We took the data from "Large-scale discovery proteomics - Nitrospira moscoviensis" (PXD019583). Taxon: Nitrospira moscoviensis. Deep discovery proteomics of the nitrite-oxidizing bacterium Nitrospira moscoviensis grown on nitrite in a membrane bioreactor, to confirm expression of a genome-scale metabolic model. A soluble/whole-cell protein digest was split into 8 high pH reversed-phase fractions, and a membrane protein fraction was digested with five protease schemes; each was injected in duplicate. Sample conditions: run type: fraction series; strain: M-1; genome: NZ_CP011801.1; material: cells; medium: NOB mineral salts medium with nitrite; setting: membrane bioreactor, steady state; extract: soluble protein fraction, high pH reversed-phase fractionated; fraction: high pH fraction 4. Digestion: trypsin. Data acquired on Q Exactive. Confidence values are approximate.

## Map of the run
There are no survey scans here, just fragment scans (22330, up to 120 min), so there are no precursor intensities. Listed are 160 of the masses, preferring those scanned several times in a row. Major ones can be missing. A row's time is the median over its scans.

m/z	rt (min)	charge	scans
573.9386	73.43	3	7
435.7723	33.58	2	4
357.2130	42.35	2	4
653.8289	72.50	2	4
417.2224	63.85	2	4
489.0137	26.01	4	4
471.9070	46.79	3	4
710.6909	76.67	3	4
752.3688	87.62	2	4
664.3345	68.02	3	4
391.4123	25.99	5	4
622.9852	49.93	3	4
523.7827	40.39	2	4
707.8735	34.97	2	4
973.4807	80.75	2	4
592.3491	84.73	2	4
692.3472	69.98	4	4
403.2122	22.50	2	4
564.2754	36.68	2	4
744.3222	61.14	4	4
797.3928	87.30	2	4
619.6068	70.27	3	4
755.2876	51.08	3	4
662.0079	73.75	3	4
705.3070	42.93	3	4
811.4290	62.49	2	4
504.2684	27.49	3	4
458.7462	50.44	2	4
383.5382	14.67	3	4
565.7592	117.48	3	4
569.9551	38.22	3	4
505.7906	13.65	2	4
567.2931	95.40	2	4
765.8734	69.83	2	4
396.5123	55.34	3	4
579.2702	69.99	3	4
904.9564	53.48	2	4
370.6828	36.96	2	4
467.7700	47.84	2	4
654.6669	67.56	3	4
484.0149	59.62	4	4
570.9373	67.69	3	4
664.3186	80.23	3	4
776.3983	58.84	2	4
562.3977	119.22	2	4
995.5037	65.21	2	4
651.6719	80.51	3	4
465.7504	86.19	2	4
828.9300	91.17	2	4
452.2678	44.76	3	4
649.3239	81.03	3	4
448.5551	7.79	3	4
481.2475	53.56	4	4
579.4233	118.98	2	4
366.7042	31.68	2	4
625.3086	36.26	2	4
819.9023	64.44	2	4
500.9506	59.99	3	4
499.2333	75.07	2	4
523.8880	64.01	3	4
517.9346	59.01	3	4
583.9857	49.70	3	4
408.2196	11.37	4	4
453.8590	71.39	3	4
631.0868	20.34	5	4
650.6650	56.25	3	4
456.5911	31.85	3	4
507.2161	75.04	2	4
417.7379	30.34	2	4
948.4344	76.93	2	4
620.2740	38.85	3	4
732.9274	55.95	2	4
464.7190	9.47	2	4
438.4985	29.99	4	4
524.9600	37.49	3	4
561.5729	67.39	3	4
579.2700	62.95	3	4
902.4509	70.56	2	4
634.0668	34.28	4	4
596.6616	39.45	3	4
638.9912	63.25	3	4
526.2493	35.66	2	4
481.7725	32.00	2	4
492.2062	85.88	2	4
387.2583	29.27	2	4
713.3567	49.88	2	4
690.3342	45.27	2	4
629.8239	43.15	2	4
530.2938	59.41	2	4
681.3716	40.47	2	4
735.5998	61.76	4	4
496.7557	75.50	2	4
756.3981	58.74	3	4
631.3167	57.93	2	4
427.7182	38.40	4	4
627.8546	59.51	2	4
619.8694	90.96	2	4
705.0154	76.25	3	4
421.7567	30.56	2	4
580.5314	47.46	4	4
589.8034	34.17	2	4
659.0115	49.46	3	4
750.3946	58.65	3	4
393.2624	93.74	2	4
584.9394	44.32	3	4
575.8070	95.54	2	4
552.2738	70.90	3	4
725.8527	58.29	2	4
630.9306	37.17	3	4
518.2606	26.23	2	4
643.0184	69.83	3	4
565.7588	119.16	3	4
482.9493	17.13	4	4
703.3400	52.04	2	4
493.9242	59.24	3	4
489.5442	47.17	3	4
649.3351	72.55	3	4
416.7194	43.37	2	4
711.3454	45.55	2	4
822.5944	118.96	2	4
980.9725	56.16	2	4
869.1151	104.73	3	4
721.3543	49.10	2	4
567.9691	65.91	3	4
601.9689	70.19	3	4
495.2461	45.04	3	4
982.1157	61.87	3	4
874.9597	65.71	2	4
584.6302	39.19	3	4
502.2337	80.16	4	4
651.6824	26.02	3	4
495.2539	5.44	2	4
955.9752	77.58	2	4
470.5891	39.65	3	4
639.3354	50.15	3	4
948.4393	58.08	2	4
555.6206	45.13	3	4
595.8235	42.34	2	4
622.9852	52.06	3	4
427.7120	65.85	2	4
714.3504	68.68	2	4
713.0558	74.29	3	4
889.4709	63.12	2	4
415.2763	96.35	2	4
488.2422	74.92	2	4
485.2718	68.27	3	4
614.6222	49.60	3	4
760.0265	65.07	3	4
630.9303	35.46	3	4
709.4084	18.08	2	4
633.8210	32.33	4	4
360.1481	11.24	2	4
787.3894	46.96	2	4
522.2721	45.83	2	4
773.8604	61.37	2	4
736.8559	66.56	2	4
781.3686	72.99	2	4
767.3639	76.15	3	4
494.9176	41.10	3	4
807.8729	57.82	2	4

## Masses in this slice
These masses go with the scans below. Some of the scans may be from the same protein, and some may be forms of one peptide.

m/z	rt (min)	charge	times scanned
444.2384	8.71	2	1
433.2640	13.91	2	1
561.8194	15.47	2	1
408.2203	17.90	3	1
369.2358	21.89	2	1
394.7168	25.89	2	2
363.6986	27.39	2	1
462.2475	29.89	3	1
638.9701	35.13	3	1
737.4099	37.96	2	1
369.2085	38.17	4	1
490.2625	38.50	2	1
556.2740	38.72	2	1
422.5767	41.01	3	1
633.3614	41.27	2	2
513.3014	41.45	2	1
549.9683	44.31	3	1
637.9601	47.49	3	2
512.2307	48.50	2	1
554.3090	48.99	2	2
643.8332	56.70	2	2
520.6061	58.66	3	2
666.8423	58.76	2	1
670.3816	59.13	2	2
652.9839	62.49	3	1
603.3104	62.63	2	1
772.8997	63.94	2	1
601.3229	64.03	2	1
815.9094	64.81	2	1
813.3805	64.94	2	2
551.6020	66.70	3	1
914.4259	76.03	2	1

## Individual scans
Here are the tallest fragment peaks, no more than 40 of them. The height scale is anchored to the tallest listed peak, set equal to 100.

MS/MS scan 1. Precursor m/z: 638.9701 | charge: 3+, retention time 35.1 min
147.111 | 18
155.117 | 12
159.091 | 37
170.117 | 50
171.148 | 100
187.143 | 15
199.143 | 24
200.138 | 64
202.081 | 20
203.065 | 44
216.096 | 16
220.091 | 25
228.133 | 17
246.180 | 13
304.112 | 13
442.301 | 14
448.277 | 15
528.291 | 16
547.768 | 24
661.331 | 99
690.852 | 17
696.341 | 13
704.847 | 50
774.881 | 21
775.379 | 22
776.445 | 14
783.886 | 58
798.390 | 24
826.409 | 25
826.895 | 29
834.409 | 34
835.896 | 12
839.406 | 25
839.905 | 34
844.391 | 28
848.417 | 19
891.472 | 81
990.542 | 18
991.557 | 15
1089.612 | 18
Explained peaks: imm(W) = 159.091, a2 = 200.138, y2-H2O = 202.081, y2-NH3 = 203.065, int(TN) = 216.096, y2 = 220.091, b2 = 228.133, y3-NH3 = 304.112, b5 = 528.291, b13++ = 661.331, b14-NH3++ = 696.341, b14++ = 704.847, b16-H2O++ = 839.406, b16-NH3++ = 839.905, y16++ = 844.391, b16++ = 848.417
Putative peptide: NISGRPPRPGSSDSWTNS
Match confidence: probable, 90%
From: Sigma-54 dependent transcriptional regulator (NITMOv2_2895, A0A0K2GEB8)

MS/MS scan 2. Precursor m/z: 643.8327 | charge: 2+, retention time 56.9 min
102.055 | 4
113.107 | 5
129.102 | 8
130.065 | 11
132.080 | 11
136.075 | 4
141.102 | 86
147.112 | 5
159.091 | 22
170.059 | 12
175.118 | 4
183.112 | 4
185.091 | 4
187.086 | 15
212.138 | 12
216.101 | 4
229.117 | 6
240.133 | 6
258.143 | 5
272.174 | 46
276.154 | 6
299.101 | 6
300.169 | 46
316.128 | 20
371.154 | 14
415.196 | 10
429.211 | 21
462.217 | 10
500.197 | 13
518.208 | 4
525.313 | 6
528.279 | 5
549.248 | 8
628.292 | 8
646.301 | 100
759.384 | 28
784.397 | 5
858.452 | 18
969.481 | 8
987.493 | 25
Explained peaks: imm(E) = 102.055, y1-H2O = 129.102, y1 = 147.112, imm(W) = 159.091, int(PS) = 185.091, int(EV) = 229.117, y2-H2O = 258.143, a2 = 272.174, y2 = 276.154, b2 = 300.169, int(WE) = 316.128, int(PSGE) = 371.154, int(WEV) = 415.196, b3 = 429.211, y4 = 462.217, int(PSGEE) = 500.197, b4 = 528.279, y5 = 549.248, y6-H2O = 628.292, y6 = 646.301, y7 = 759.384, y8 = 858.452, y9-H2O = 969.481, y9 = 987.493
Putative peptide: IWEVLPSGEEK
Match confidence: secure, 99%
From: Uncharacterized protein (NITMOv2_3628, A0A0K2GGD6)

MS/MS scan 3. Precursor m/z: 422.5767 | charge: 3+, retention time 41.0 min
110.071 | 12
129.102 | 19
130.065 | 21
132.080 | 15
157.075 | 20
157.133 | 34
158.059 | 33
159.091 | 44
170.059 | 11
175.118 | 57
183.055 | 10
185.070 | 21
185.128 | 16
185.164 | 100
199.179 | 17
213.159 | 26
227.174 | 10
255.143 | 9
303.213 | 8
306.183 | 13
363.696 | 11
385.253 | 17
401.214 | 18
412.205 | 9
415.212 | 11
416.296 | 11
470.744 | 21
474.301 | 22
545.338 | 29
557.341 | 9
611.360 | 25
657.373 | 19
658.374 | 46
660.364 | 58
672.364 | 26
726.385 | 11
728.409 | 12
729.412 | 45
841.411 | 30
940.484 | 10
Explained peaks: imm(H) = 110.071, y1 = 175.118, a2 = 185.164, b2 = 213.159, y5++ = 306.183, y6++ = 363.696, y7-H2O++ = 412.205, y8++ = 470.744, y4 = 474.301, y5 = 611.360, y6 = 726.385, y7 = 841.411, y8 = 940.484
Putative peptide: VLLVDDHTVVR
Match confidence: secure, 99%
From: Putative Histidine kinase family (NITMOv2_2701, A0A0K2GER9)

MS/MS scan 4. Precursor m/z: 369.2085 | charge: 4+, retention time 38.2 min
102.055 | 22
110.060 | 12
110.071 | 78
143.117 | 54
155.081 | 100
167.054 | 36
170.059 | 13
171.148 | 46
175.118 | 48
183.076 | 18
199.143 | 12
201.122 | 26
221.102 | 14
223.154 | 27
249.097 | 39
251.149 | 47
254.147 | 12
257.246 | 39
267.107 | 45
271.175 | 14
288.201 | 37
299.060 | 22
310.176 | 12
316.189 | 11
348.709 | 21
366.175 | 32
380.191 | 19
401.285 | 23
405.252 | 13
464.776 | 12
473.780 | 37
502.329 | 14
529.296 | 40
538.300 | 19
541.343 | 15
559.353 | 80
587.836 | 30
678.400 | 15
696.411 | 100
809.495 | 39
Explained peaks: a1 = 102.055, imm(H) = 110.071, int(VV-CO) = 171.148, y1 = 175.118, b2-H2O = 183.076, int(VV) = 199.143, int(HL-CO) = 223.154, int(EH-H2O) = 249.097, int(HL) = 251.149, int(EH) = 267.107, y2-NH3 = 271.175, y2 = 288.201, y8+++ = 316.189, y6++ = 348.709, int(VEH) = 366.175, int(EHL) = 380.191, y3 = 401.285, y7++ = 405.252, y8-H2O++ = 464.776, y8++ = 473.780, y4 = 502.329, y9-H2O++ = 529.296, y9++ = 538.300, y5-H2O = 541.343, y5 = 559.353, y10++ = 587.836, y6-H2O = 678.400, y6 = 696.411, y7 = 809.495
Putative peptide: EAVVEHLHGTILR
Match confidence: secure, 99%
From: Putative Histidine kinase family (NITMOv2_2701, A0A0K2GER9)

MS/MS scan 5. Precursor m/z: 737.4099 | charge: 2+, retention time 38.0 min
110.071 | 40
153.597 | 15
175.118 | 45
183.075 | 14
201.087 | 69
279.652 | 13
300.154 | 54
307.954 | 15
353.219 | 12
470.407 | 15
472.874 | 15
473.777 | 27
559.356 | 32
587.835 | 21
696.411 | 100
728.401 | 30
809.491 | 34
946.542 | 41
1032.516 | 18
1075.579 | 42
Same neutral mass as scan 4, at another charge and at about the same time. Recurring here: that scan's y1, y5, y6, y7, y8++ and y10++.
Explained peaks: imm(H) = 110.071, y1 = 175.118, b2-H2O = 183.075, b2 = 201.087, b3 = 300.154, y8++ = 473.777, y5 = 559.356, y10++ = 587.835, y6 = 696.411, parent-H2O++ = 728.401, y7 = 809.491, y8 = 946.542, y9 = 1075.579
Putative peptide: EAVVEHLHGTILR
Match confidence: secure, 99%
From: Putative Histidine kinase family (NITMOv2_2701, A0A0K2GER9)

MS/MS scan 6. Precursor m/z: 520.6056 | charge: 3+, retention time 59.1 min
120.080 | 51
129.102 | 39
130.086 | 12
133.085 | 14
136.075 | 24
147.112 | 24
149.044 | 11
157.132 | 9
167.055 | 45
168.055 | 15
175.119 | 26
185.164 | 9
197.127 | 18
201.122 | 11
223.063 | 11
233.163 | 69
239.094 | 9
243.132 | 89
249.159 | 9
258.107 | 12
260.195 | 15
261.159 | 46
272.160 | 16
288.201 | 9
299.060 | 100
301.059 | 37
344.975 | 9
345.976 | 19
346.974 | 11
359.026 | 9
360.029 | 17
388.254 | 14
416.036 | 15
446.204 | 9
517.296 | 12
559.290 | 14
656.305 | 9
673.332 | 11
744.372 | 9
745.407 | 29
Explained peaks: y1-H2O = 129.102, y1-NH3 = 130.086, y1 = 147.112, y2 = 260.195, y4 = 388.254, b4 = 446.204, y5 = 517.296, b5 = 559.290, b6-NH3 = 656.305, b6 = 673.332, b7 = 744.372, y7 = 745.407
Putative peptide: KMADLNAADLEGAIK
Match confidence: secure, 99%
From: Large ribosomal subunit protein uL11 (rplK, A0A0K2G9T3)

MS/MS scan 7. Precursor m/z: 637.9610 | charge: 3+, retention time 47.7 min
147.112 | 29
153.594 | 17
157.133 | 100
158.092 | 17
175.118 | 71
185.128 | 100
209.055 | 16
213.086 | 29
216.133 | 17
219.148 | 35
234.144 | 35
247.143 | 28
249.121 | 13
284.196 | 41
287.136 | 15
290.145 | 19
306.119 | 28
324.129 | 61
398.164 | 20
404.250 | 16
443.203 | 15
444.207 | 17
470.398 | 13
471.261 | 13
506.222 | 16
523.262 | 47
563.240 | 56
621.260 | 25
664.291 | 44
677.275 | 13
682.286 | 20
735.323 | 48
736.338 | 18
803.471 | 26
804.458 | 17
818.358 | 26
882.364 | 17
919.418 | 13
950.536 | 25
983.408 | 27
Explained peaks: a2 = 157.133, y1-NH3 = 158.092, y1 = 175.118, b2 = 185.128, int(PD) = 213.086, int(VF-CO) = 219.148, int(VF) = 247.143, int(FT) = 249.121, b3 = 284.196, int(GQT) = 287.136, y2 = 290.145, int(PDGQ) = 398.164, y4 = 506.222, y5 = 563.240, y6 = 664.291, y7 = 735.323, y8-CH4SO = 818.358, y8 = 882.364, y9 = 983.408
Putative peptide: AIVFTPDGQTM[Oxidation]ATGSEDR
Match confidence: secure, 99%
From: Uncharacterized protein (NITMOv2_3628, A0A0K2GGD6)

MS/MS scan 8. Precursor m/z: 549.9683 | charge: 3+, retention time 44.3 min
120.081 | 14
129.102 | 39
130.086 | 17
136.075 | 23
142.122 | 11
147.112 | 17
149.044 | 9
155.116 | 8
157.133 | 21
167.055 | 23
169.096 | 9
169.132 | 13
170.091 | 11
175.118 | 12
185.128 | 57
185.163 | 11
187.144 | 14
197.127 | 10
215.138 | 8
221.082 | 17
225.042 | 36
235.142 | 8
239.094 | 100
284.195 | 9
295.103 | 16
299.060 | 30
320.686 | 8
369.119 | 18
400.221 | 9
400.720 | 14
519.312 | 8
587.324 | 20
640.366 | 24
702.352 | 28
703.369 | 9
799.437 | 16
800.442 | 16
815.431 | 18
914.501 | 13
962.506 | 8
Explained peaks: imm(F) = 120.081, y1-H2O = 129.102, y1-NH3 = 130.086, y1 = 147.112, a2 = 187.144, b2-H2O = 197.127, b2 = 215.138, y5 = 519.312
Putative peptide: LTEFKENPAVSVSVK
Match confidence: uncertain, 60%
From: Uncharacterized protein (NITMOv2_3415, A0A0K2GGR2), if the peptide is right
Apparently also in the isolation window: IAVIDGQLNR/2 at m/z 549.81, with y1 = 175.118, b2 = 185.128, b3 = 284.195, y5 = 587.324, y6 = 702.352, y7 = 815.431, y8 = 914.501

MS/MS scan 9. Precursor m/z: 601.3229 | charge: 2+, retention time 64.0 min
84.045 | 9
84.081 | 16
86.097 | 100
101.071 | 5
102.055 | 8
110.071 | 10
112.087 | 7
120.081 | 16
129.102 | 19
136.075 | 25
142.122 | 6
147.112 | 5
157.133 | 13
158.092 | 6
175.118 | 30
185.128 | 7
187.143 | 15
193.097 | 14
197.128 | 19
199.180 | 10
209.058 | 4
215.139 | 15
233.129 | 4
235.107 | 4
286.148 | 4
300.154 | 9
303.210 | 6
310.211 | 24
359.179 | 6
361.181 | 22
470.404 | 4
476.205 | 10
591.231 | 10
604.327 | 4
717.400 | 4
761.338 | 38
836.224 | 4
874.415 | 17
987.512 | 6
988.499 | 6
Explained peaks: imm(E-H2O) = 84.045, imm(L/I) = 86.097, imm(E) = 102.055, imm(R-NH3) = 112.087, y1-NH3 = 158.092, y1 = 175.118, a2 = 187.143, b2-H2O = 197.128, b2 = 215.139, y2-H2O = 286.148, b3-H2O = 310.211, y3 = 361.181, y4 = 476.205, y5 = 591.231, y7 = 761.338, y8 = 874.415, y9 = 987.512
Putative peptide: LTLLGIDDGER
Match confidence: secure, 99%
From: Shikimate dehydrogenase (NADP(+)) (aroE, A0A0K2G7A2)

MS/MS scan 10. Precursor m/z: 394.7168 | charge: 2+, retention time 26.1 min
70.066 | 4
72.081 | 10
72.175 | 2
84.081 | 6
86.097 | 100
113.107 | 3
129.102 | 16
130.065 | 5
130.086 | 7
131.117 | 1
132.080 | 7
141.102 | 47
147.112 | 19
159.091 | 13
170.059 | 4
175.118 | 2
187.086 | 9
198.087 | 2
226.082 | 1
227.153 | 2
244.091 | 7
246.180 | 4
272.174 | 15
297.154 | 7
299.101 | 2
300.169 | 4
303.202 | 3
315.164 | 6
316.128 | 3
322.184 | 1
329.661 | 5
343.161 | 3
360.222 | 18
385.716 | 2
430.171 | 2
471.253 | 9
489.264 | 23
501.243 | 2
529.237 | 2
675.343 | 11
Explained peaks: imm(V) = 72.081, imm(K-NH3) = 84.081, imm(L/I) = 86.097, y1-H2O = 129.102, y1-NH3 = 130.086, y1 = 147.112, imm(W) = 159.091, int(EGG-H2O) = 226.082, int(EGG) = 244.091, y2 = 246.180, a2 = 272.174, b2 = 300.169, y3 = 303.202, int(WE) = 316.128, y6-NH3++ = 329.661, int(EGGV) = 343.161, y4 = 360.222, int(WEGG) = 430.171, y5-H2O = 471.253, y5 = 489.264, y6 = 675.343
Putative peptide: LWEGGVK
Match confidence: secure, 99%
From: Uncharacterized protein (NITMOv2_3628, A0A0K2GGD6)

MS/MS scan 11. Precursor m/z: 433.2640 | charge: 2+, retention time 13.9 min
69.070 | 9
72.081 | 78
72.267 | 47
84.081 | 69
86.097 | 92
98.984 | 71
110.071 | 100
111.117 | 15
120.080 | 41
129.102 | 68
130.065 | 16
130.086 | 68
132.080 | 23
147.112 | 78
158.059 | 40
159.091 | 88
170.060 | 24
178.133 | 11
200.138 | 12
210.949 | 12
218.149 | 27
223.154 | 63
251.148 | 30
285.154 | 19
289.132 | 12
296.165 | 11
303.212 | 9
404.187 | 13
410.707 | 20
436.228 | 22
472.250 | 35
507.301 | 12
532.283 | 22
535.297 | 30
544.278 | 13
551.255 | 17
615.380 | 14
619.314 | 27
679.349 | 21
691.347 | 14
Explained peaks: imm(V) = 72.081, imm(K-NH3) = 84.081, imm(L/I) = 86.097, imm(H) = 110.071, y1-H2O = 129.102, y1-NH3 = 130.086, y1 = 147.112, y2-H2O = 200.138, y2 = 218.149, a2 = 223.154, b2 = 251.148, int(ANV) = 285.154, b4 = 436.228, a5 = 507.301, b5 = 535.297, y6 = 615.380
Putative peptide: HIANVLAK
Match confidence: secure, 99%
From: DNA ligase (ligA, A0A0K2GCN1)

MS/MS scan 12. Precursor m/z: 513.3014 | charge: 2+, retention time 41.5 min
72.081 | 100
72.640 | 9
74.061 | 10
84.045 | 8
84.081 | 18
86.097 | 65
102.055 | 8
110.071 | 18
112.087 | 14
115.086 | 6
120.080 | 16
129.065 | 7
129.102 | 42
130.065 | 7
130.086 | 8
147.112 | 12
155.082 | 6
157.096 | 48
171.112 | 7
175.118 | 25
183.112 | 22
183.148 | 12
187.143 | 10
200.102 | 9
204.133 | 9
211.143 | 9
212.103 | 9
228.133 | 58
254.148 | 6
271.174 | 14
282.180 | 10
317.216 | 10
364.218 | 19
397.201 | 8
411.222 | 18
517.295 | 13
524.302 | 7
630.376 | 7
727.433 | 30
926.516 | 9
Explained peaks: imm(V) = 72.081, imm(E-H2O) = 84.045, imm(K-NH3) = 84.081, imm(L/I) = 86.097, imm(E) = 102.055, int(GA) = 129.065, a2 = 129.102, y1-NH3 = 130.086, y1 = 147.112, b2 = 157.096, int(LG) = 171.112, int(PL-CO) = 183.148, int(GAA) = 200.102, y2 = 204.133, int(PL) = 211.143, b3 = 228.133, int(APL) = 282.180, y3 = 317.216, y7++ = 364.218, int(PLAE) = 411.222, y5 = 517.295, int(PLAEL) = 524.302, y6 = 630.376, y7 = 727.433
Putative peptide: VGAAPLAELGK
Match confidence: secure, 99%
From: DNA ligase (ligA, A0A0K2GCN1)

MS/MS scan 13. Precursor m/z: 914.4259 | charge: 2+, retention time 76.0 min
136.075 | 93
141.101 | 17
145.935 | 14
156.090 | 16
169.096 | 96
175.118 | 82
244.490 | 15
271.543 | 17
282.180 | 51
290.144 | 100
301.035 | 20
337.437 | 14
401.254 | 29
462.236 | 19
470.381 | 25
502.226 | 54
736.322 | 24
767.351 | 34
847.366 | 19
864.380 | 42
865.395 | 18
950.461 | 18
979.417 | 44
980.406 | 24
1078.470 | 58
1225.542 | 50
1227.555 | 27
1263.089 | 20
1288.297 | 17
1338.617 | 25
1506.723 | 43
Explained peaks: imm(Y) = 136.075, int(PA-CO) = 141.101, int(PA) = 169.096, y1 = 175.118, int(PAL) = 282.180, y2 = 290.144, y4 = 502.226, y6 = 736.322, y7-NH3 = 847.366, y7 = 864.380, y8 = 979.417, y9 = 1078.470, y10 = 1225.542, y11 = 1338.617, y13 = 1506.723
Putative peptide: TGYPALFVDQAYPDDR
Match confidence: secure, 99%
From: 2-oxoadipate dioxygenase/decarboxylase (NITMOv2_4410, A0A0K2GIL1)

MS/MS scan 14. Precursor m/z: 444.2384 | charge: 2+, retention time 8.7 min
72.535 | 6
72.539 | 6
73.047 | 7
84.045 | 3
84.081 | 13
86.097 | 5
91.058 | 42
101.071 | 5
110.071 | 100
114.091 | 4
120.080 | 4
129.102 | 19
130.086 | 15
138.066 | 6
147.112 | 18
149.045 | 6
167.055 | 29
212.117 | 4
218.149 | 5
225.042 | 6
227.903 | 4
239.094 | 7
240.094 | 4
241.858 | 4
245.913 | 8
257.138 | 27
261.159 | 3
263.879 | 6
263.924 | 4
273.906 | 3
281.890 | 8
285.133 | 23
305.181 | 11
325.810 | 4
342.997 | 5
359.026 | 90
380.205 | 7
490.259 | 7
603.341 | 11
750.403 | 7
Explained peaks: imm(Q-NH3) = 84.045, imm(K-NH3) = 84.081, imm(L/I) = 86.097, imm(Q) = 101.071, imm(H) = 110.071, imm(F) = 120.080, y1-H2O = 129.102, y1-NH3 = 130.086, y1 = 147.112, y2 = 218.149, a2 = 257.138, int(FL) = 261.159, b2 = 285.133, y3 = 305.181, b3-H2O = 380.205, y5 = 490.259, y6 = 603.341, y7 = 750.403
Putative peptide: HFLGQSAK
Match confidence: secure, 99%
From: Sigma-54 dependent transcriptional regulator (NITMOv2_2895, A0A0K2GEB8)

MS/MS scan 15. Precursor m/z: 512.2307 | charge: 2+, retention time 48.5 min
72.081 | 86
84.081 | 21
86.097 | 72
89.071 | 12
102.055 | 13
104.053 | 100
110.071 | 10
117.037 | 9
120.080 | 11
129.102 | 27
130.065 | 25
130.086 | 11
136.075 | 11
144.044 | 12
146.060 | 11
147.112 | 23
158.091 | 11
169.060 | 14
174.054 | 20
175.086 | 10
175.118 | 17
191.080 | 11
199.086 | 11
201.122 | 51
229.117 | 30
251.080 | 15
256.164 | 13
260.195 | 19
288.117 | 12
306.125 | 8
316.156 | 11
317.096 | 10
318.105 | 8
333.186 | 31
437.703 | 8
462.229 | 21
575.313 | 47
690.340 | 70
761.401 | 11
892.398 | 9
Explained peaks: imm(L/I) = 86.097, imm(E) = 102.055, imm(M) = 104.053, y1-NH3 = 158.091, y1 = 175.118, int(DI-CO) = 201.122, int(DI) = 229.117, int(ETG) = 288.117, a2 = 306.125, y3 = 333.186, y4 = 462.229, y5 = 575.313, y6 = 690.340
Putative peptide: M[Oxidation]WDIETGR
Match confidence: secure, 98%
From: Uncharacterized protein (NITMOv2_3628, A0A0K2GGD6)

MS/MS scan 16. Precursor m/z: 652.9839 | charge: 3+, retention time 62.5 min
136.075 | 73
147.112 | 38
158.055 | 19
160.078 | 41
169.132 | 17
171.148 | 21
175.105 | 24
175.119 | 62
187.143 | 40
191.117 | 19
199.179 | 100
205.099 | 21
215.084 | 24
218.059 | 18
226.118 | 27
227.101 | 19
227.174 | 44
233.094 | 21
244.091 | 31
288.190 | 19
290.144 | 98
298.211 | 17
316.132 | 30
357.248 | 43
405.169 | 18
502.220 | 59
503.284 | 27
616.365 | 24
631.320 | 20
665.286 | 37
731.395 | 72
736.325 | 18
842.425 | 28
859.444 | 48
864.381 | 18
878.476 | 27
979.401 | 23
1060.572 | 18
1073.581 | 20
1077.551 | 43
Explained peaks: imm(Y) = 136.075, y1 = 175.119, y2 = 290.144, y3 = 405.169, y4 = 502.220, y5 = 665.286, b7 = 731.395, y6 = 736.325, y7 = 864.381, b8 = 878.476, y8 = 979.401
Putative peptide: KTGYPALFVDQAYPDDR with an M+1 precursor
Match confidence: secure, 99%
From: 2-oxoadipate dioxygenase/decarboxylase (NITMOv2_4410, A0A0K2GIL1)

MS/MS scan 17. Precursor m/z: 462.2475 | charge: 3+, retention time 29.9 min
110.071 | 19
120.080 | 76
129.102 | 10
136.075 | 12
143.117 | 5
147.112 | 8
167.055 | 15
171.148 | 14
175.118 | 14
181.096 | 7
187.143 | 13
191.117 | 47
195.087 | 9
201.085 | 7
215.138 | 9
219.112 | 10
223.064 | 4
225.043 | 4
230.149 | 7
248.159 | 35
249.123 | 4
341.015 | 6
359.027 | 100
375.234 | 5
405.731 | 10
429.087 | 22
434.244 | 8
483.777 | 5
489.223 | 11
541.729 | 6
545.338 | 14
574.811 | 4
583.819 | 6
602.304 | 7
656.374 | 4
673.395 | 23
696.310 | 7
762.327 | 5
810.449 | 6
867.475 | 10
Explained peaks: imm(H) = 110.071, imm(F) = 120.080, y1 = 175.118, a2 = 191.117, int(GH) = 195.087, int(EA) = 201.085, b2 = 219.112, y3 = 375.234, y7++ = 405.731, y8++ = 434.244, y9++ = 483.777, y5 = 545.338, y11-H2O++ = 574.811, y11++ = 583.819, y6-NH3 = 656.374, y6 = 673.395, y7 = 810.449, y8 = 867.475
Putative peptide: AFEAVGHQAVVTR
Match confidence: secure, 99%
From: Imidazole glycerol phosphate synthase subunit HisH (hisH, A0A0K2G8K5)

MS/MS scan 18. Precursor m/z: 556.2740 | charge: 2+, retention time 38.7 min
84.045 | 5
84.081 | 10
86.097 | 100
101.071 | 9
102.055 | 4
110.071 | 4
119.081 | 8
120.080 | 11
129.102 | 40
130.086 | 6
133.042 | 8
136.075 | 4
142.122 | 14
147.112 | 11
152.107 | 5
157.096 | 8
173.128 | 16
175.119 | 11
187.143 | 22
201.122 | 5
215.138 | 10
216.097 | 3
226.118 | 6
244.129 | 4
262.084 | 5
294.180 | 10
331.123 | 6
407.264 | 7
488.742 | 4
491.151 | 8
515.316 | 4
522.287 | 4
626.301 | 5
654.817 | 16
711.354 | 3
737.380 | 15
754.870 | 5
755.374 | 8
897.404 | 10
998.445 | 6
Explained peaks: imm(Q-NH3) = 84.045, imm(K-NH3) = 84.081, imm(L/I) = 86.097, imm(Q) = 101.071, imm(F) = 120.080, y1-H2O = 129.102, y1-NH3 = 130.086, imm(C(cam)) = 133.042, y1 = 147.112, a2 = 187.143, b2 = 215.138, int(SQ) = 216.097, int(TC[Carbamidomethyl]) = 262.084, y2 = 294.180, int(SQD) = 331.123, y3 = 407.264, int(C[Carbamidomethyl]SQD) = 491.151, y4 = 522.287, y6 = 737.380, y7 = 897.404, y8 = 998.445
Putative peptide: ITC[Carbamidomethyl]SQDLFK
Match confidence: secure, 99%
From: MPN domain-containing protein (NITMOv2_2056, A0A0K2GC03)

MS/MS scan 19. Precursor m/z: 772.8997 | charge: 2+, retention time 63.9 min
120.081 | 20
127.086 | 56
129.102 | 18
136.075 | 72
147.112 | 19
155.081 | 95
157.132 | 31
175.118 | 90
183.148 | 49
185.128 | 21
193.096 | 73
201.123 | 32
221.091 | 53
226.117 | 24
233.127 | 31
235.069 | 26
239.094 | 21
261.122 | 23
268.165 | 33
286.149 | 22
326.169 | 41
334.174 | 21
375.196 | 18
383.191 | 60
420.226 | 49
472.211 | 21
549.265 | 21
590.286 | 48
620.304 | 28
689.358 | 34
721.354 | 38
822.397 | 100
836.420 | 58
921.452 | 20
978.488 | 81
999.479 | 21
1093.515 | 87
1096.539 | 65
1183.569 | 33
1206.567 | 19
Explained peaks: y1-H2O = 129.102, y1 = 147.112, a2 = 157.132, b2 = 185.128, int(AGP) = 226.117, int(GPL) = 268.165, int(PLD) = 326.169, int(GPLD) = 383.191, y3 = 420.226, y4 = 549.265, y5 = 620.304, y6 = 721.354, y7 = 822.397, y9 = 978.488, y10 = 1093.515
Putative peptide: LAGPLDGVTTAEC[Carbamidomethyl]LK
Match confidence: secure, 99%
From: Putative Histidine kinase family (NITMOv2_2701, A0A0K2GER9)

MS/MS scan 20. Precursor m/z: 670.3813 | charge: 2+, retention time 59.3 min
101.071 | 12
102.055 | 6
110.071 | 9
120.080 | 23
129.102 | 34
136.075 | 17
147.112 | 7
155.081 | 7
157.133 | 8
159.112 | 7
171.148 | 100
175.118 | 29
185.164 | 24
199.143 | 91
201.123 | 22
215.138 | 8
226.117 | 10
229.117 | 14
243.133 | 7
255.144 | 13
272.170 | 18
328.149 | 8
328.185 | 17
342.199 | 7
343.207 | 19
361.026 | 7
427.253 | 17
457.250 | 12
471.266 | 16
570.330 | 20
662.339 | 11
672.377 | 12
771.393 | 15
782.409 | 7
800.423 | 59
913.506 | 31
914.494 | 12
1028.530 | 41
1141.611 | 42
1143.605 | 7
Explained peaks: imm(Q) = 101.071, imm(E) = 102.055, a2 = 171.148, y1 = 175.118, b2 = 199.143, int(TV) = 201.123, int(IE-CO) = 215.138, int(LD) = 229.117, int(IE) = 243.133, y2-NH3 = 255.144, y2 = 272.170, int(VLD) = 328.185, int(LDI) = 342.199, y3 = 343.207, b4 = 427.253, y4 = 471.266, y5 = 570.330, y7-H2O = 782.409, y7 = 800.423, y8 = 913.506, y9 = 1028.530, y10 = 1141.611
Putative peptide: VVLDIETVQAPR
Match confidence: secure, 99%
From: Predicted 3'-5' exonuclease PolB-like domain-containing protein (NITMOv2_2313, A0A0K2GCQ3)

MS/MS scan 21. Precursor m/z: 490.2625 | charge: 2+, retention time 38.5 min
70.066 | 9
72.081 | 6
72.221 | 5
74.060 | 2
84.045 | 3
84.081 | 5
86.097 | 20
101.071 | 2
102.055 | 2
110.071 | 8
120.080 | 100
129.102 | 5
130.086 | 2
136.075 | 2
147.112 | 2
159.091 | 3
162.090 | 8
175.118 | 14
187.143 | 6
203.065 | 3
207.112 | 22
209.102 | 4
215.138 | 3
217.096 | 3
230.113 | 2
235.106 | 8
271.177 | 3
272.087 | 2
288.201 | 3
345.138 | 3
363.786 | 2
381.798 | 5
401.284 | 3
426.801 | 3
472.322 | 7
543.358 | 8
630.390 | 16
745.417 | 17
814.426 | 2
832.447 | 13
Explained peaks: imm(L/I) = 86.097, imm(F) = 120.080, y1 = 175.118, int(SD) = 203.065, a2 = 207.112, b2-H2O = 217.096, int(SAA) = 230.113, b2 = 235.106, y2-NH3 = 271.177, y2 = 288.201, int(DSAA) = 345.138, y3 = 401.284, y4 = 472.322, y5 = 543.358, y6 = 630.390, y7 = 745.417, y8 = 832.447
Putative peptide: FSDSAALIR
Match confidence: secure, 99%
From: Antitoxin FitA-like ribbon-helix-helix domain-containing protein (NITMOv2_2790, A0A0K2GEA6)

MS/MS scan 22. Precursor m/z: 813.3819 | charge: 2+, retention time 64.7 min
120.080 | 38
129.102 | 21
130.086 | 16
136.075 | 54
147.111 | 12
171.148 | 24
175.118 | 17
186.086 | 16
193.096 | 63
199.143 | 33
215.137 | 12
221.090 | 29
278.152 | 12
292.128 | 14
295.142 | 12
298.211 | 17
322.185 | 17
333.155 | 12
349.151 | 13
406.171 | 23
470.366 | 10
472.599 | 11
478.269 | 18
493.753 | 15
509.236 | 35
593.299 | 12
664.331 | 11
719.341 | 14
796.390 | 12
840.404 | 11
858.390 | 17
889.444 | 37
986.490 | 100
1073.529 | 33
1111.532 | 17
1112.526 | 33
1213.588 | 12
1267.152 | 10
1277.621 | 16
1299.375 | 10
Explained peaks: imm(F) = 120.080, y1-H2O = 129.102, y1-NH3 = 130.086, imm(Y) = 136.075, y1 = 147.111, int(QG) = 186.086, a2 = 193.096, b2 = 221.090, y2 = 278.152, int(YQ) = 292.128, int(QGF) = 333.155, b3 = 349.151, b4 = 406.171, y4 = 478.269, y9++ = 493.753, int(PPQAD) = 509.236, y5 = 593.299, y6 = 664.331, y8 = 889.444, y9 = 986.490, y10 = 1073.529, y12 = 1277.621
Putative peptide: GYQGFSPPQADSLMK
Match confidence: secure, 99%
From: 2-oxoadipate dioxygenase/decarboxylase (NITMOv2_4410, A0A0K2GIL1)

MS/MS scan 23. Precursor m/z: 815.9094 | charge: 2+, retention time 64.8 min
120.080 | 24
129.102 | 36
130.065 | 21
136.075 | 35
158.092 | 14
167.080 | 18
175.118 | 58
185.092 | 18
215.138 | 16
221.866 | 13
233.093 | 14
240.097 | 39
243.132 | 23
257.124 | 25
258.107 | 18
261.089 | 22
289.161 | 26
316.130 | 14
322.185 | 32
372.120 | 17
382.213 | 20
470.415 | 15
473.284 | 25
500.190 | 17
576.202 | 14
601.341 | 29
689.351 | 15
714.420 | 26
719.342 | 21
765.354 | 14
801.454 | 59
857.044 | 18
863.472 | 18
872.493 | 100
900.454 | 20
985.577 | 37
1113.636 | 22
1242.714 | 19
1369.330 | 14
Explained peaks: y1-NH3 = 158.092, y1 = 175.118, a2 = 233.093, int(EQ-H2O) = 240.097, int(QQ) = 257.124, int(EQ) = 258.107, b2 = 261.089, y2 = 289.161, b3-H2O = 372.120, y4 = 473.284, y5 = 601.341, y6 = 714.420, y7 = 801.454, y8 = 872.493, y9 = 985.577, y10 = 1113.636
Putative peptide: EMEQQIASLQALNR
Match confidence: secure, 99%
From: Uncharacterized protein (NITMOv2_2039, A0A0K2GBX7)

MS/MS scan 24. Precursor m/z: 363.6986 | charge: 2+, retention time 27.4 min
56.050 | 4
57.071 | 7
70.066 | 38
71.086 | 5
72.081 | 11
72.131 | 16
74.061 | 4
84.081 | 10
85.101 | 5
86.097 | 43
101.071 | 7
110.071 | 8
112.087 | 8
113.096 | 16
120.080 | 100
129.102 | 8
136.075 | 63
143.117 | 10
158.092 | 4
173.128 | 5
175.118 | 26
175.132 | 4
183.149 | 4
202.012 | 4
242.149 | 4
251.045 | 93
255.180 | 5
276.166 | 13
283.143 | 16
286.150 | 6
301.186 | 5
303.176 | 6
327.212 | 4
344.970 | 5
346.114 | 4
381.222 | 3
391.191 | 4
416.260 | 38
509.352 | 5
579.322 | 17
Explained peaks: no ion series assigned
Putative peptide: no confident match

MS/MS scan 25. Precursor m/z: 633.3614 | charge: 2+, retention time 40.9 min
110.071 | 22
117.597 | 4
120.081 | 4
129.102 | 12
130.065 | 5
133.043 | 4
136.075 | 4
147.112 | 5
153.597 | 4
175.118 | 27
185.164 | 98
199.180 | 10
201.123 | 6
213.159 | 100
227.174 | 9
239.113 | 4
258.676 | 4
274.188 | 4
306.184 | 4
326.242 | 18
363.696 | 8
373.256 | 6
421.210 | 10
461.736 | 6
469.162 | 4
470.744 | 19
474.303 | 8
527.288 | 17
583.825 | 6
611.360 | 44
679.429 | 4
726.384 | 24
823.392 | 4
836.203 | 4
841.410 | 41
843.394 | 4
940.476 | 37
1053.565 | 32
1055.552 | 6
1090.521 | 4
The same neutral mass as scan 3, in a different charge state and at about the same time. Recurring here: that scan's y4, y5, y5++, y6, y6++, y7, y8 and y8++.
Explained peaks: imm(H) = 110.071, y1 = 175.118, a2 = 185.164, int(LL-CO) = 199.180, int(TV) = 201.123, b2 = 213.159, int(LL) = 227.174, int(HT) = 239.113, y2 = 274.188, y5++ = 306.184, b3 = 326.242, y6++ = 363.696, y3 = 373.256, y7++ = 421.210, y8-H2O++ = 461.736, int(DDHT) = 469.162, y8++ = 470.744, y4 = 474.303, y9++ = 527.288, y10++ = 583.825, y5 = 611.360, y6 = 726.384, y7-H2O = 823.392, y7 = 841.410, y8 = 940.476, y9 = 1053.565
Putative peptide: VLLVDDHTVVR
Match confidence: secure, 99%
From: Putative Histidine kinase family (NITMOv2_2701, A0A0K2GER9)

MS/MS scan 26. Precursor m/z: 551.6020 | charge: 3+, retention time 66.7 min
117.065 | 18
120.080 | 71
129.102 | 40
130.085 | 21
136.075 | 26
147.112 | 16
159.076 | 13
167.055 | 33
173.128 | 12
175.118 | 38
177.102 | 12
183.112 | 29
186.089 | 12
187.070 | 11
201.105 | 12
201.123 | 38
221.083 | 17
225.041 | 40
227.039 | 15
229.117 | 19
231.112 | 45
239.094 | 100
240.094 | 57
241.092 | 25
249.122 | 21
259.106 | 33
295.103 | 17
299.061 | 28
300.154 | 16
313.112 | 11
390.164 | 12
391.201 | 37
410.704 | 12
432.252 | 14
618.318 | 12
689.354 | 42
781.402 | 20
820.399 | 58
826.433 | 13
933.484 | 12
Explained peaks: imm(F) = 120.080, y1 = 175.118, a2 = 249.122, b2-H2O = 259.106, int(LDA) = 300.154, y7++ = 410.704, y3 = 432.252, y5 = 618.318, y6 = 689.354, y7 = 820.399, y8 = 933.484
Putative peptide: EFGSLDAIMAADKER
Match confidence: probable, 90%
From: DNA ligase (ligA, A0A0K2GCN1)

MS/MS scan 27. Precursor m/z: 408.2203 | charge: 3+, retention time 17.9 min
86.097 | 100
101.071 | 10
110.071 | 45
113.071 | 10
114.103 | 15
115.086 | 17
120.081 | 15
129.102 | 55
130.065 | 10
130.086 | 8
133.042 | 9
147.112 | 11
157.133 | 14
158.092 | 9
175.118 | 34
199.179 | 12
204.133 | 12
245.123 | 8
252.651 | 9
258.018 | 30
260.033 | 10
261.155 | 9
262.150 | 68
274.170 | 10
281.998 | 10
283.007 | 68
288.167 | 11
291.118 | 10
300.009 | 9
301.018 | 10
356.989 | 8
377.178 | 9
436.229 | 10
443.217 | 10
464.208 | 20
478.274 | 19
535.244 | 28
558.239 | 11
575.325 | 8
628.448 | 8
Explained peaks: imm(L/I) = 86.097, imm(H) = 110.071, y1-NH3 = 158.092, y1 = 175.118, y2-NH3 = 245.123, y2 = 262.150, b6++ = 288.167, y3 = 377.178, y4 = 464.208, b5 = 478.274, y5 = 535.244, b6 = 575.325
Putative peptide: VLHGAPIASDSR
Match confidence: secure, 99%
From: tRNA pseudouridine synthase B (truB, A0A0K2GIZ8)

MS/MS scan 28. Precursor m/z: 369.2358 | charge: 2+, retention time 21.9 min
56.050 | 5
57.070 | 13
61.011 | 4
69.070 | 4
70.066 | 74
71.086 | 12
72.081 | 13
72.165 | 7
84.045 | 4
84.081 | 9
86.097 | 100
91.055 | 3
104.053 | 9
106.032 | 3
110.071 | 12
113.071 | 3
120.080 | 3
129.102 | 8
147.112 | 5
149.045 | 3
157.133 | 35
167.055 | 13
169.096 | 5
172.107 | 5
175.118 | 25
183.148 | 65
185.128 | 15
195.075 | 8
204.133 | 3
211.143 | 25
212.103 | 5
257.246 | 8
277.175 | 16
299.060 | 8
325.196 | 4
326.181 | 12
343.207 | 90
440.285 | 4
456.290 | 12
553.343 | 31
Explained peaks: imm(P) = 70.066, imm(L/I) = 86.097, a2 = 157.133, int(AP) = 169.096, y1 = 175.118, int(PL-CO) = 183.148, b2 = 185.128, int(PL) = 211.143, y5++ = 277.175, y3-H2O = 325.196, y3-NH3 = 326.181, y3 = 343.207, y4 = 456.290, y5 = 553.343
Putative peptide: LAPLPAR
Match confidence: secure, 98%
From: Uncharacterized protein (NITMOv2_2039, A0A0K2GBX7)

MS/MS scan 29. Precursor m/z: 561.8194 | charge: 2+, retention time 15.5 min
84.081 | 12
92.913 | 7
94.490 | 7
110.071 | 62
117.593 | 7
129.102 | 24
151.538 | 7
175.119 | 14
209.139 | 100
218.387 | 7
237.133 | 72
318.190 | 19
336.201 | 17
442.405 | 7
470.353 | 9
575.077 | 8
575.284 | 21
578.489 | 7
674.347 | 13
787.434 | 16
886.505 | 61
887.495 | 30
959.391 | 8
Explained peaks: imm(H) = 110.071, y1 = 175.119, a2 = 209.139, b2 = 237.133, b3-H2O = 318.190, b3 = 336.201, y7 = 575.284, y8 = 674.347, y9 = 787.434, y10 = 886.505
Putative peptide: HVVIVGSGGAAR
Match confidence: probable, 90%
From: Shikimate dehydrogenase (NADP(+)) (aroE, A0A0K2G7A2)

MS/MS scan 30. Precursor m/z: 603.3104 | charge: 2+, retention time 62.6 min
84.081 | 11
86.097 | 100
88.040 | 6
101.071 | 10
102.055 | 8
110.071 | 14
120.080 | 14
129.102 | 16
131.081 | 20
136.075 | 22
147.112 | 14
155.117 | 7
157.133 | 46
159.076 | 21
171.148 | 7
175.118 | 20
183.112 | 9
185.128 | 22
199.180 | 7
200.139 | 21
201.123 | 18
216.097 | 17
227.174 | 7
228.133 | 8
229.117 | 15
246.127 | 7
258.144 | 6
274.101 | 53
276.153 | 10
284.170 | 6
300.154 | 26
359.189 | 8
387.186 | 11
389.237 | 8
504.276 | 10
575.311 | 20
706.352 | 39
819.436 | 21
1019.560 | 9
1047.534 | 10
Explained peaks: imm(L/I) = 86.097, imm(D) = 88.040, imm(E) = 102.055, a2 = 131.081, b2 = 159.076, y1 = 175.118, int(SI-H2O) = 183.112, int(LL-CO) = 199.180, int(SI) = 201.123, int(LL) = 227.174, int(DL) = 229.117, b3 = 274.101, int(ADL) = 300.154, a4 = 359.189, b4 = 387.186, y4 = 504.276, y5 = 575.311, y6 = 706.352, y7 = 819.436
Putative peptide: SADLLMASIER
Match confidence: secure, 99%
From: DNA ligase (ligA, A0A0K2GCN1)

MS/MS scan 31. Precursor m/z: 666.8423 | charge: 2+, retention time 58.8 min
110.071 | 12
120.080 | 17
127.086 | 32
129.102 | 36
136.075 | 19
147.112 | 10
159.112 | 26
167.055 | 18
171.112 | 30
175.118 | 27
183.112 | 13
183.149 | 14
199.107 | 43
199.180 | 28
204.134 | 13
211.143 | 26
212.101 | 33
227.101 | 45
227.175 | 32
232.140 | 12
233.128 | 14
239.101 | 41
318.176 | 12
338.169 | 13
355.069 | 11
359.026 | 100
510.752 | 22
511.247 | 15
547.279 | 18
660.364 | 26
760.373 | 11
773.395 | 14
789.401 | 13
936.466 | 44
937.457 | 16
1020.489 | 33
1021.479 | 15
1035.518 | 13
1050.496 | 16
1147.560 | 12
Explained peaks: y1-H2O = 129.102, imm(Y) = 136.075, y1 = 147.112, a2 = 183.149, y2 = 204.134, b2 = 211.143, y3 = 318.176, y9++ = 510.752, y7 = 760.373, y9 = 1020.489
Putative peptide: IPTPYDDLVNGK with an M+1 precursor
Match confidence: secure, 99%
From: Uncharacterized protein (NITMOv2_3415, A0A0K2GGR2)

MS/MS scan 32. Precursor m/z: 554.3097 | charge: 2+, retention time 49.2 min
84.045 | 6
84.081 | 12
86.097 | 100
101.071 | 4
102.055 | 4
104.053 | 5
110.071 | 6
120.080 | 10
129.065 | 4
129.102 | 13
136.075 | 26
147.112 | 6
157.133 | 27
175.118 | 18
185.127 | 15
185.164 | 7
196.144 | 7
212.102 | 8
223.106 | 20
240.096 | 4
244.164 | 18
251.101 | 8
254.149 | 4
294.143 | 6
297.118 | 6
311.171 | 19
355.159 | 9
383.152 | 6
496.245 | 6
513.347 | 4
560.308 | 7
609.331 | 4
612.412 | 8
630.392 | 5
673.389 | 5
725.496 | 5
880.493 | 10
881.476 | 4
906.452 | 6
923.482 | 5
Explained peaks: imm(K-NH3) = 84.081, imm(L/I) = 86.097, imm(F) = 120.080, y1 = 175.118, y6 = 630.392
Putative peptide: KFSDSAALIR
Match confidence: uncertain, 60%
From: Antitoxin FitA-like ribbon-helix-helix domain-containing protein (NITMOv2_2790, A0A0K2GEA6), if the peptide is right

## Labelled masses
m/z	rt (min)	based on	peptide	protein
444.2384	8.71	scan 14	HFLGQSAK	Sigma-54 dependent transcriptional regulator (A0A0K2GEB8)
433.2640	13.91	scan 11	HIANVLAK	ligA
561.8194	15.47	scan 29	HVVIVGSGGAAR	aroE
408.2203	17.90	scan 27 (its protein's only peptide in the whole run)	VLHGAPIASDSR	truB (rests on one peptide)
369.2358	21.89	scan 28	LAPLPAR	Uncharacterized protein (A0A0K2GBX7)
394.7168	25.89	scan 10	LWEGGVK	Uncharacterized protein (A0A0K2GGD6)
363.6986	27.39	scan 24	unassigned	-
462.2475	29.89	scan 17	AFEAVGHQAVVTR	hisH
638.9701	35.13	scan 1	NISGRPPRPGSSDSWTNS	Sigma-54 dependent transcriptional regulator (A0A0K2GEB8)
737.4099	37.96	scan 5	EAVVEHLHGTILR	Putative Histidine kinase family (A0A0K2GER9)
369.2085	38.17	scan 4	EAVVEHLHGTILR	Putative Histidine kinase family (A0A0K2GER9)
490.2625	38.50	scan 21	FSDSAALIR	Antitoxin FitA-like ribbon-helix-helix domain-containing protein (A0A0K2GEA6)
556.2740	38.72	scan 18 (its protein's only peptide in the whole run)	ITC[Carbamidomethyl]SQDLFK	MPN domain-containing protein (A0A0K2GC03) (rests on one peptide)
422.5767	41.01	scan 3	VLLVDDHTVVR	Putative Histidine kinase family (A0A0K2GER9)
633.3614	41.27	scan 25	VLLVDDHTVVR	Putative Histidine kinase family (A0A0K2GER9)
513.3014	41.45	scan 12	VGAAPLAELGK	ligA
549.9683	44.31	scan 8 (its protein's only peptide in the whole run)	LTEFKENPAVSVSVK (uncertain)	Uncharacterized protein (A0A0K2GGR2), if the peptide is right (rests on one peptide)
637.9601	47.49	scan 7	AIVFTPDGQTM[Oxidation]ATGSEDR	Uncharacterized protein (A0A0K2GGD6)
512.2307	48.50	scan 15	M[Oxidation]WDIETGR	Uncharacterized protein (A0A0K2GGD6)
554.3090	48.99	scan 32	KFSDSAALIR (uncertain)	Antitoxin FitA-like ribbon-helix-helix domain-containing protein (A0A0K2GEA6), if the peptide is right
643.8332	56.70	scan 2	IWEVLPSGEEK	Uncharacterized protein (A0A0K2GGD6)
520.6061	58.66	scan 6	KMADLNAADLEGAIK	rplK
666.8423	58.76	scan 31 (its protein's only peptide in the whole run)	IPTPYDDLVNGK with an M+1 precursor	Uncharacterized protein (A0A0K2GGR2) (rests on one peptide)
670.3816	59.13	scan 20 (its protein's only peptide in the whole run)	VVLDIETVQAPR	Predicted 3'-5' exonuclease PolB-like domain-containing protein (A0A0K2GCQ3) (rests on one peptide)
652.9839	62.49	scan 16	KTGYPALFVDQAYPDDR with an M+1 precursor	2-oxoadipate dioxygenase/decarboxylase (A0A0K2GIL1)
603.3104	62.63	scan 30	SADLLMASIER	ligA
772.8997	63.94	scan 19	LAGPLDGVTTAEC[Carbamidomethyl]LK	Putative Histidine kinase family (A0A0K2GER9)
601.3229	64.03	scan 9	LTLLGIDDGER	aroE
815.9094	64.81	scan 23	EMEQQIASLQALNR	Uncharacterized protein (A0A0K2GBX7)
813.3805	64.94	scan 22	GYQGFSPPQADSLMK	2-oxoadipate dioxygenase/decarboxylase (A0A0K2GIL1)
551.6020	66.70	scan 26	EFGSLDAIMAADKER	ligA
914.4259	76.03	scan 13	TGYPALFVDQAYPDDR	2-oxoadipate dioxygenase/decarboxylase (A0A0K2GIL1)

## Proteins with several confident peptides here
- Scans 1 and 14: 2 peptides of Sigma-54 dependent transcriptional regulator (NITMOv2_2895, A0A0K2GEB8). These scans cover residues 338-345 and 461-478 of its 478 residues.
- Scans 2, 7, 10 and 15: 4 peptides of Uncharacterized protein (NITMOv2_3628, A0A0K2GGD6). These scans cover residues 73-80, 94-111, 204-214 and 357-363 of its 366 residues.
- Scans 3, 4, 5, 19 and 25: 3 peptides of Putative Histidine kinase family (NITMOv2_2701, A0A0K2GER9). These scans cover residues 58-72, 542-552 and 643-655 of its 685 residues.
- Scans 9 and 29: 2 peptides of Shikimate dehydrogenase (NADP(+)) (aroE, A0A0K2G7A2). These scans cover residues 128-139 and 154-164 of its 287 residues.
- Scans 11, 12, 26 and 30: 4 peptides of DNA ligase (ligA, A0A0K2GCN1). These scans cover residues 97-107, 524-534 and 555-577 of its 707 residues.
- Scans 13, 16 and 22: 3 peptides of 2-oxoadipate dioxygenase/decarboxylase (NITMOv2_4410, A0A0K2GIL1). These scans cover residues 83-99 and 179-193 of its 198 residues.
- Scans 23 and 28: 2 peptides of Uncharacterized protein (NITMOv2_2039, A0A0K2GBX7). These scans cover residues 47-60 and 138-144 of its 229 residues.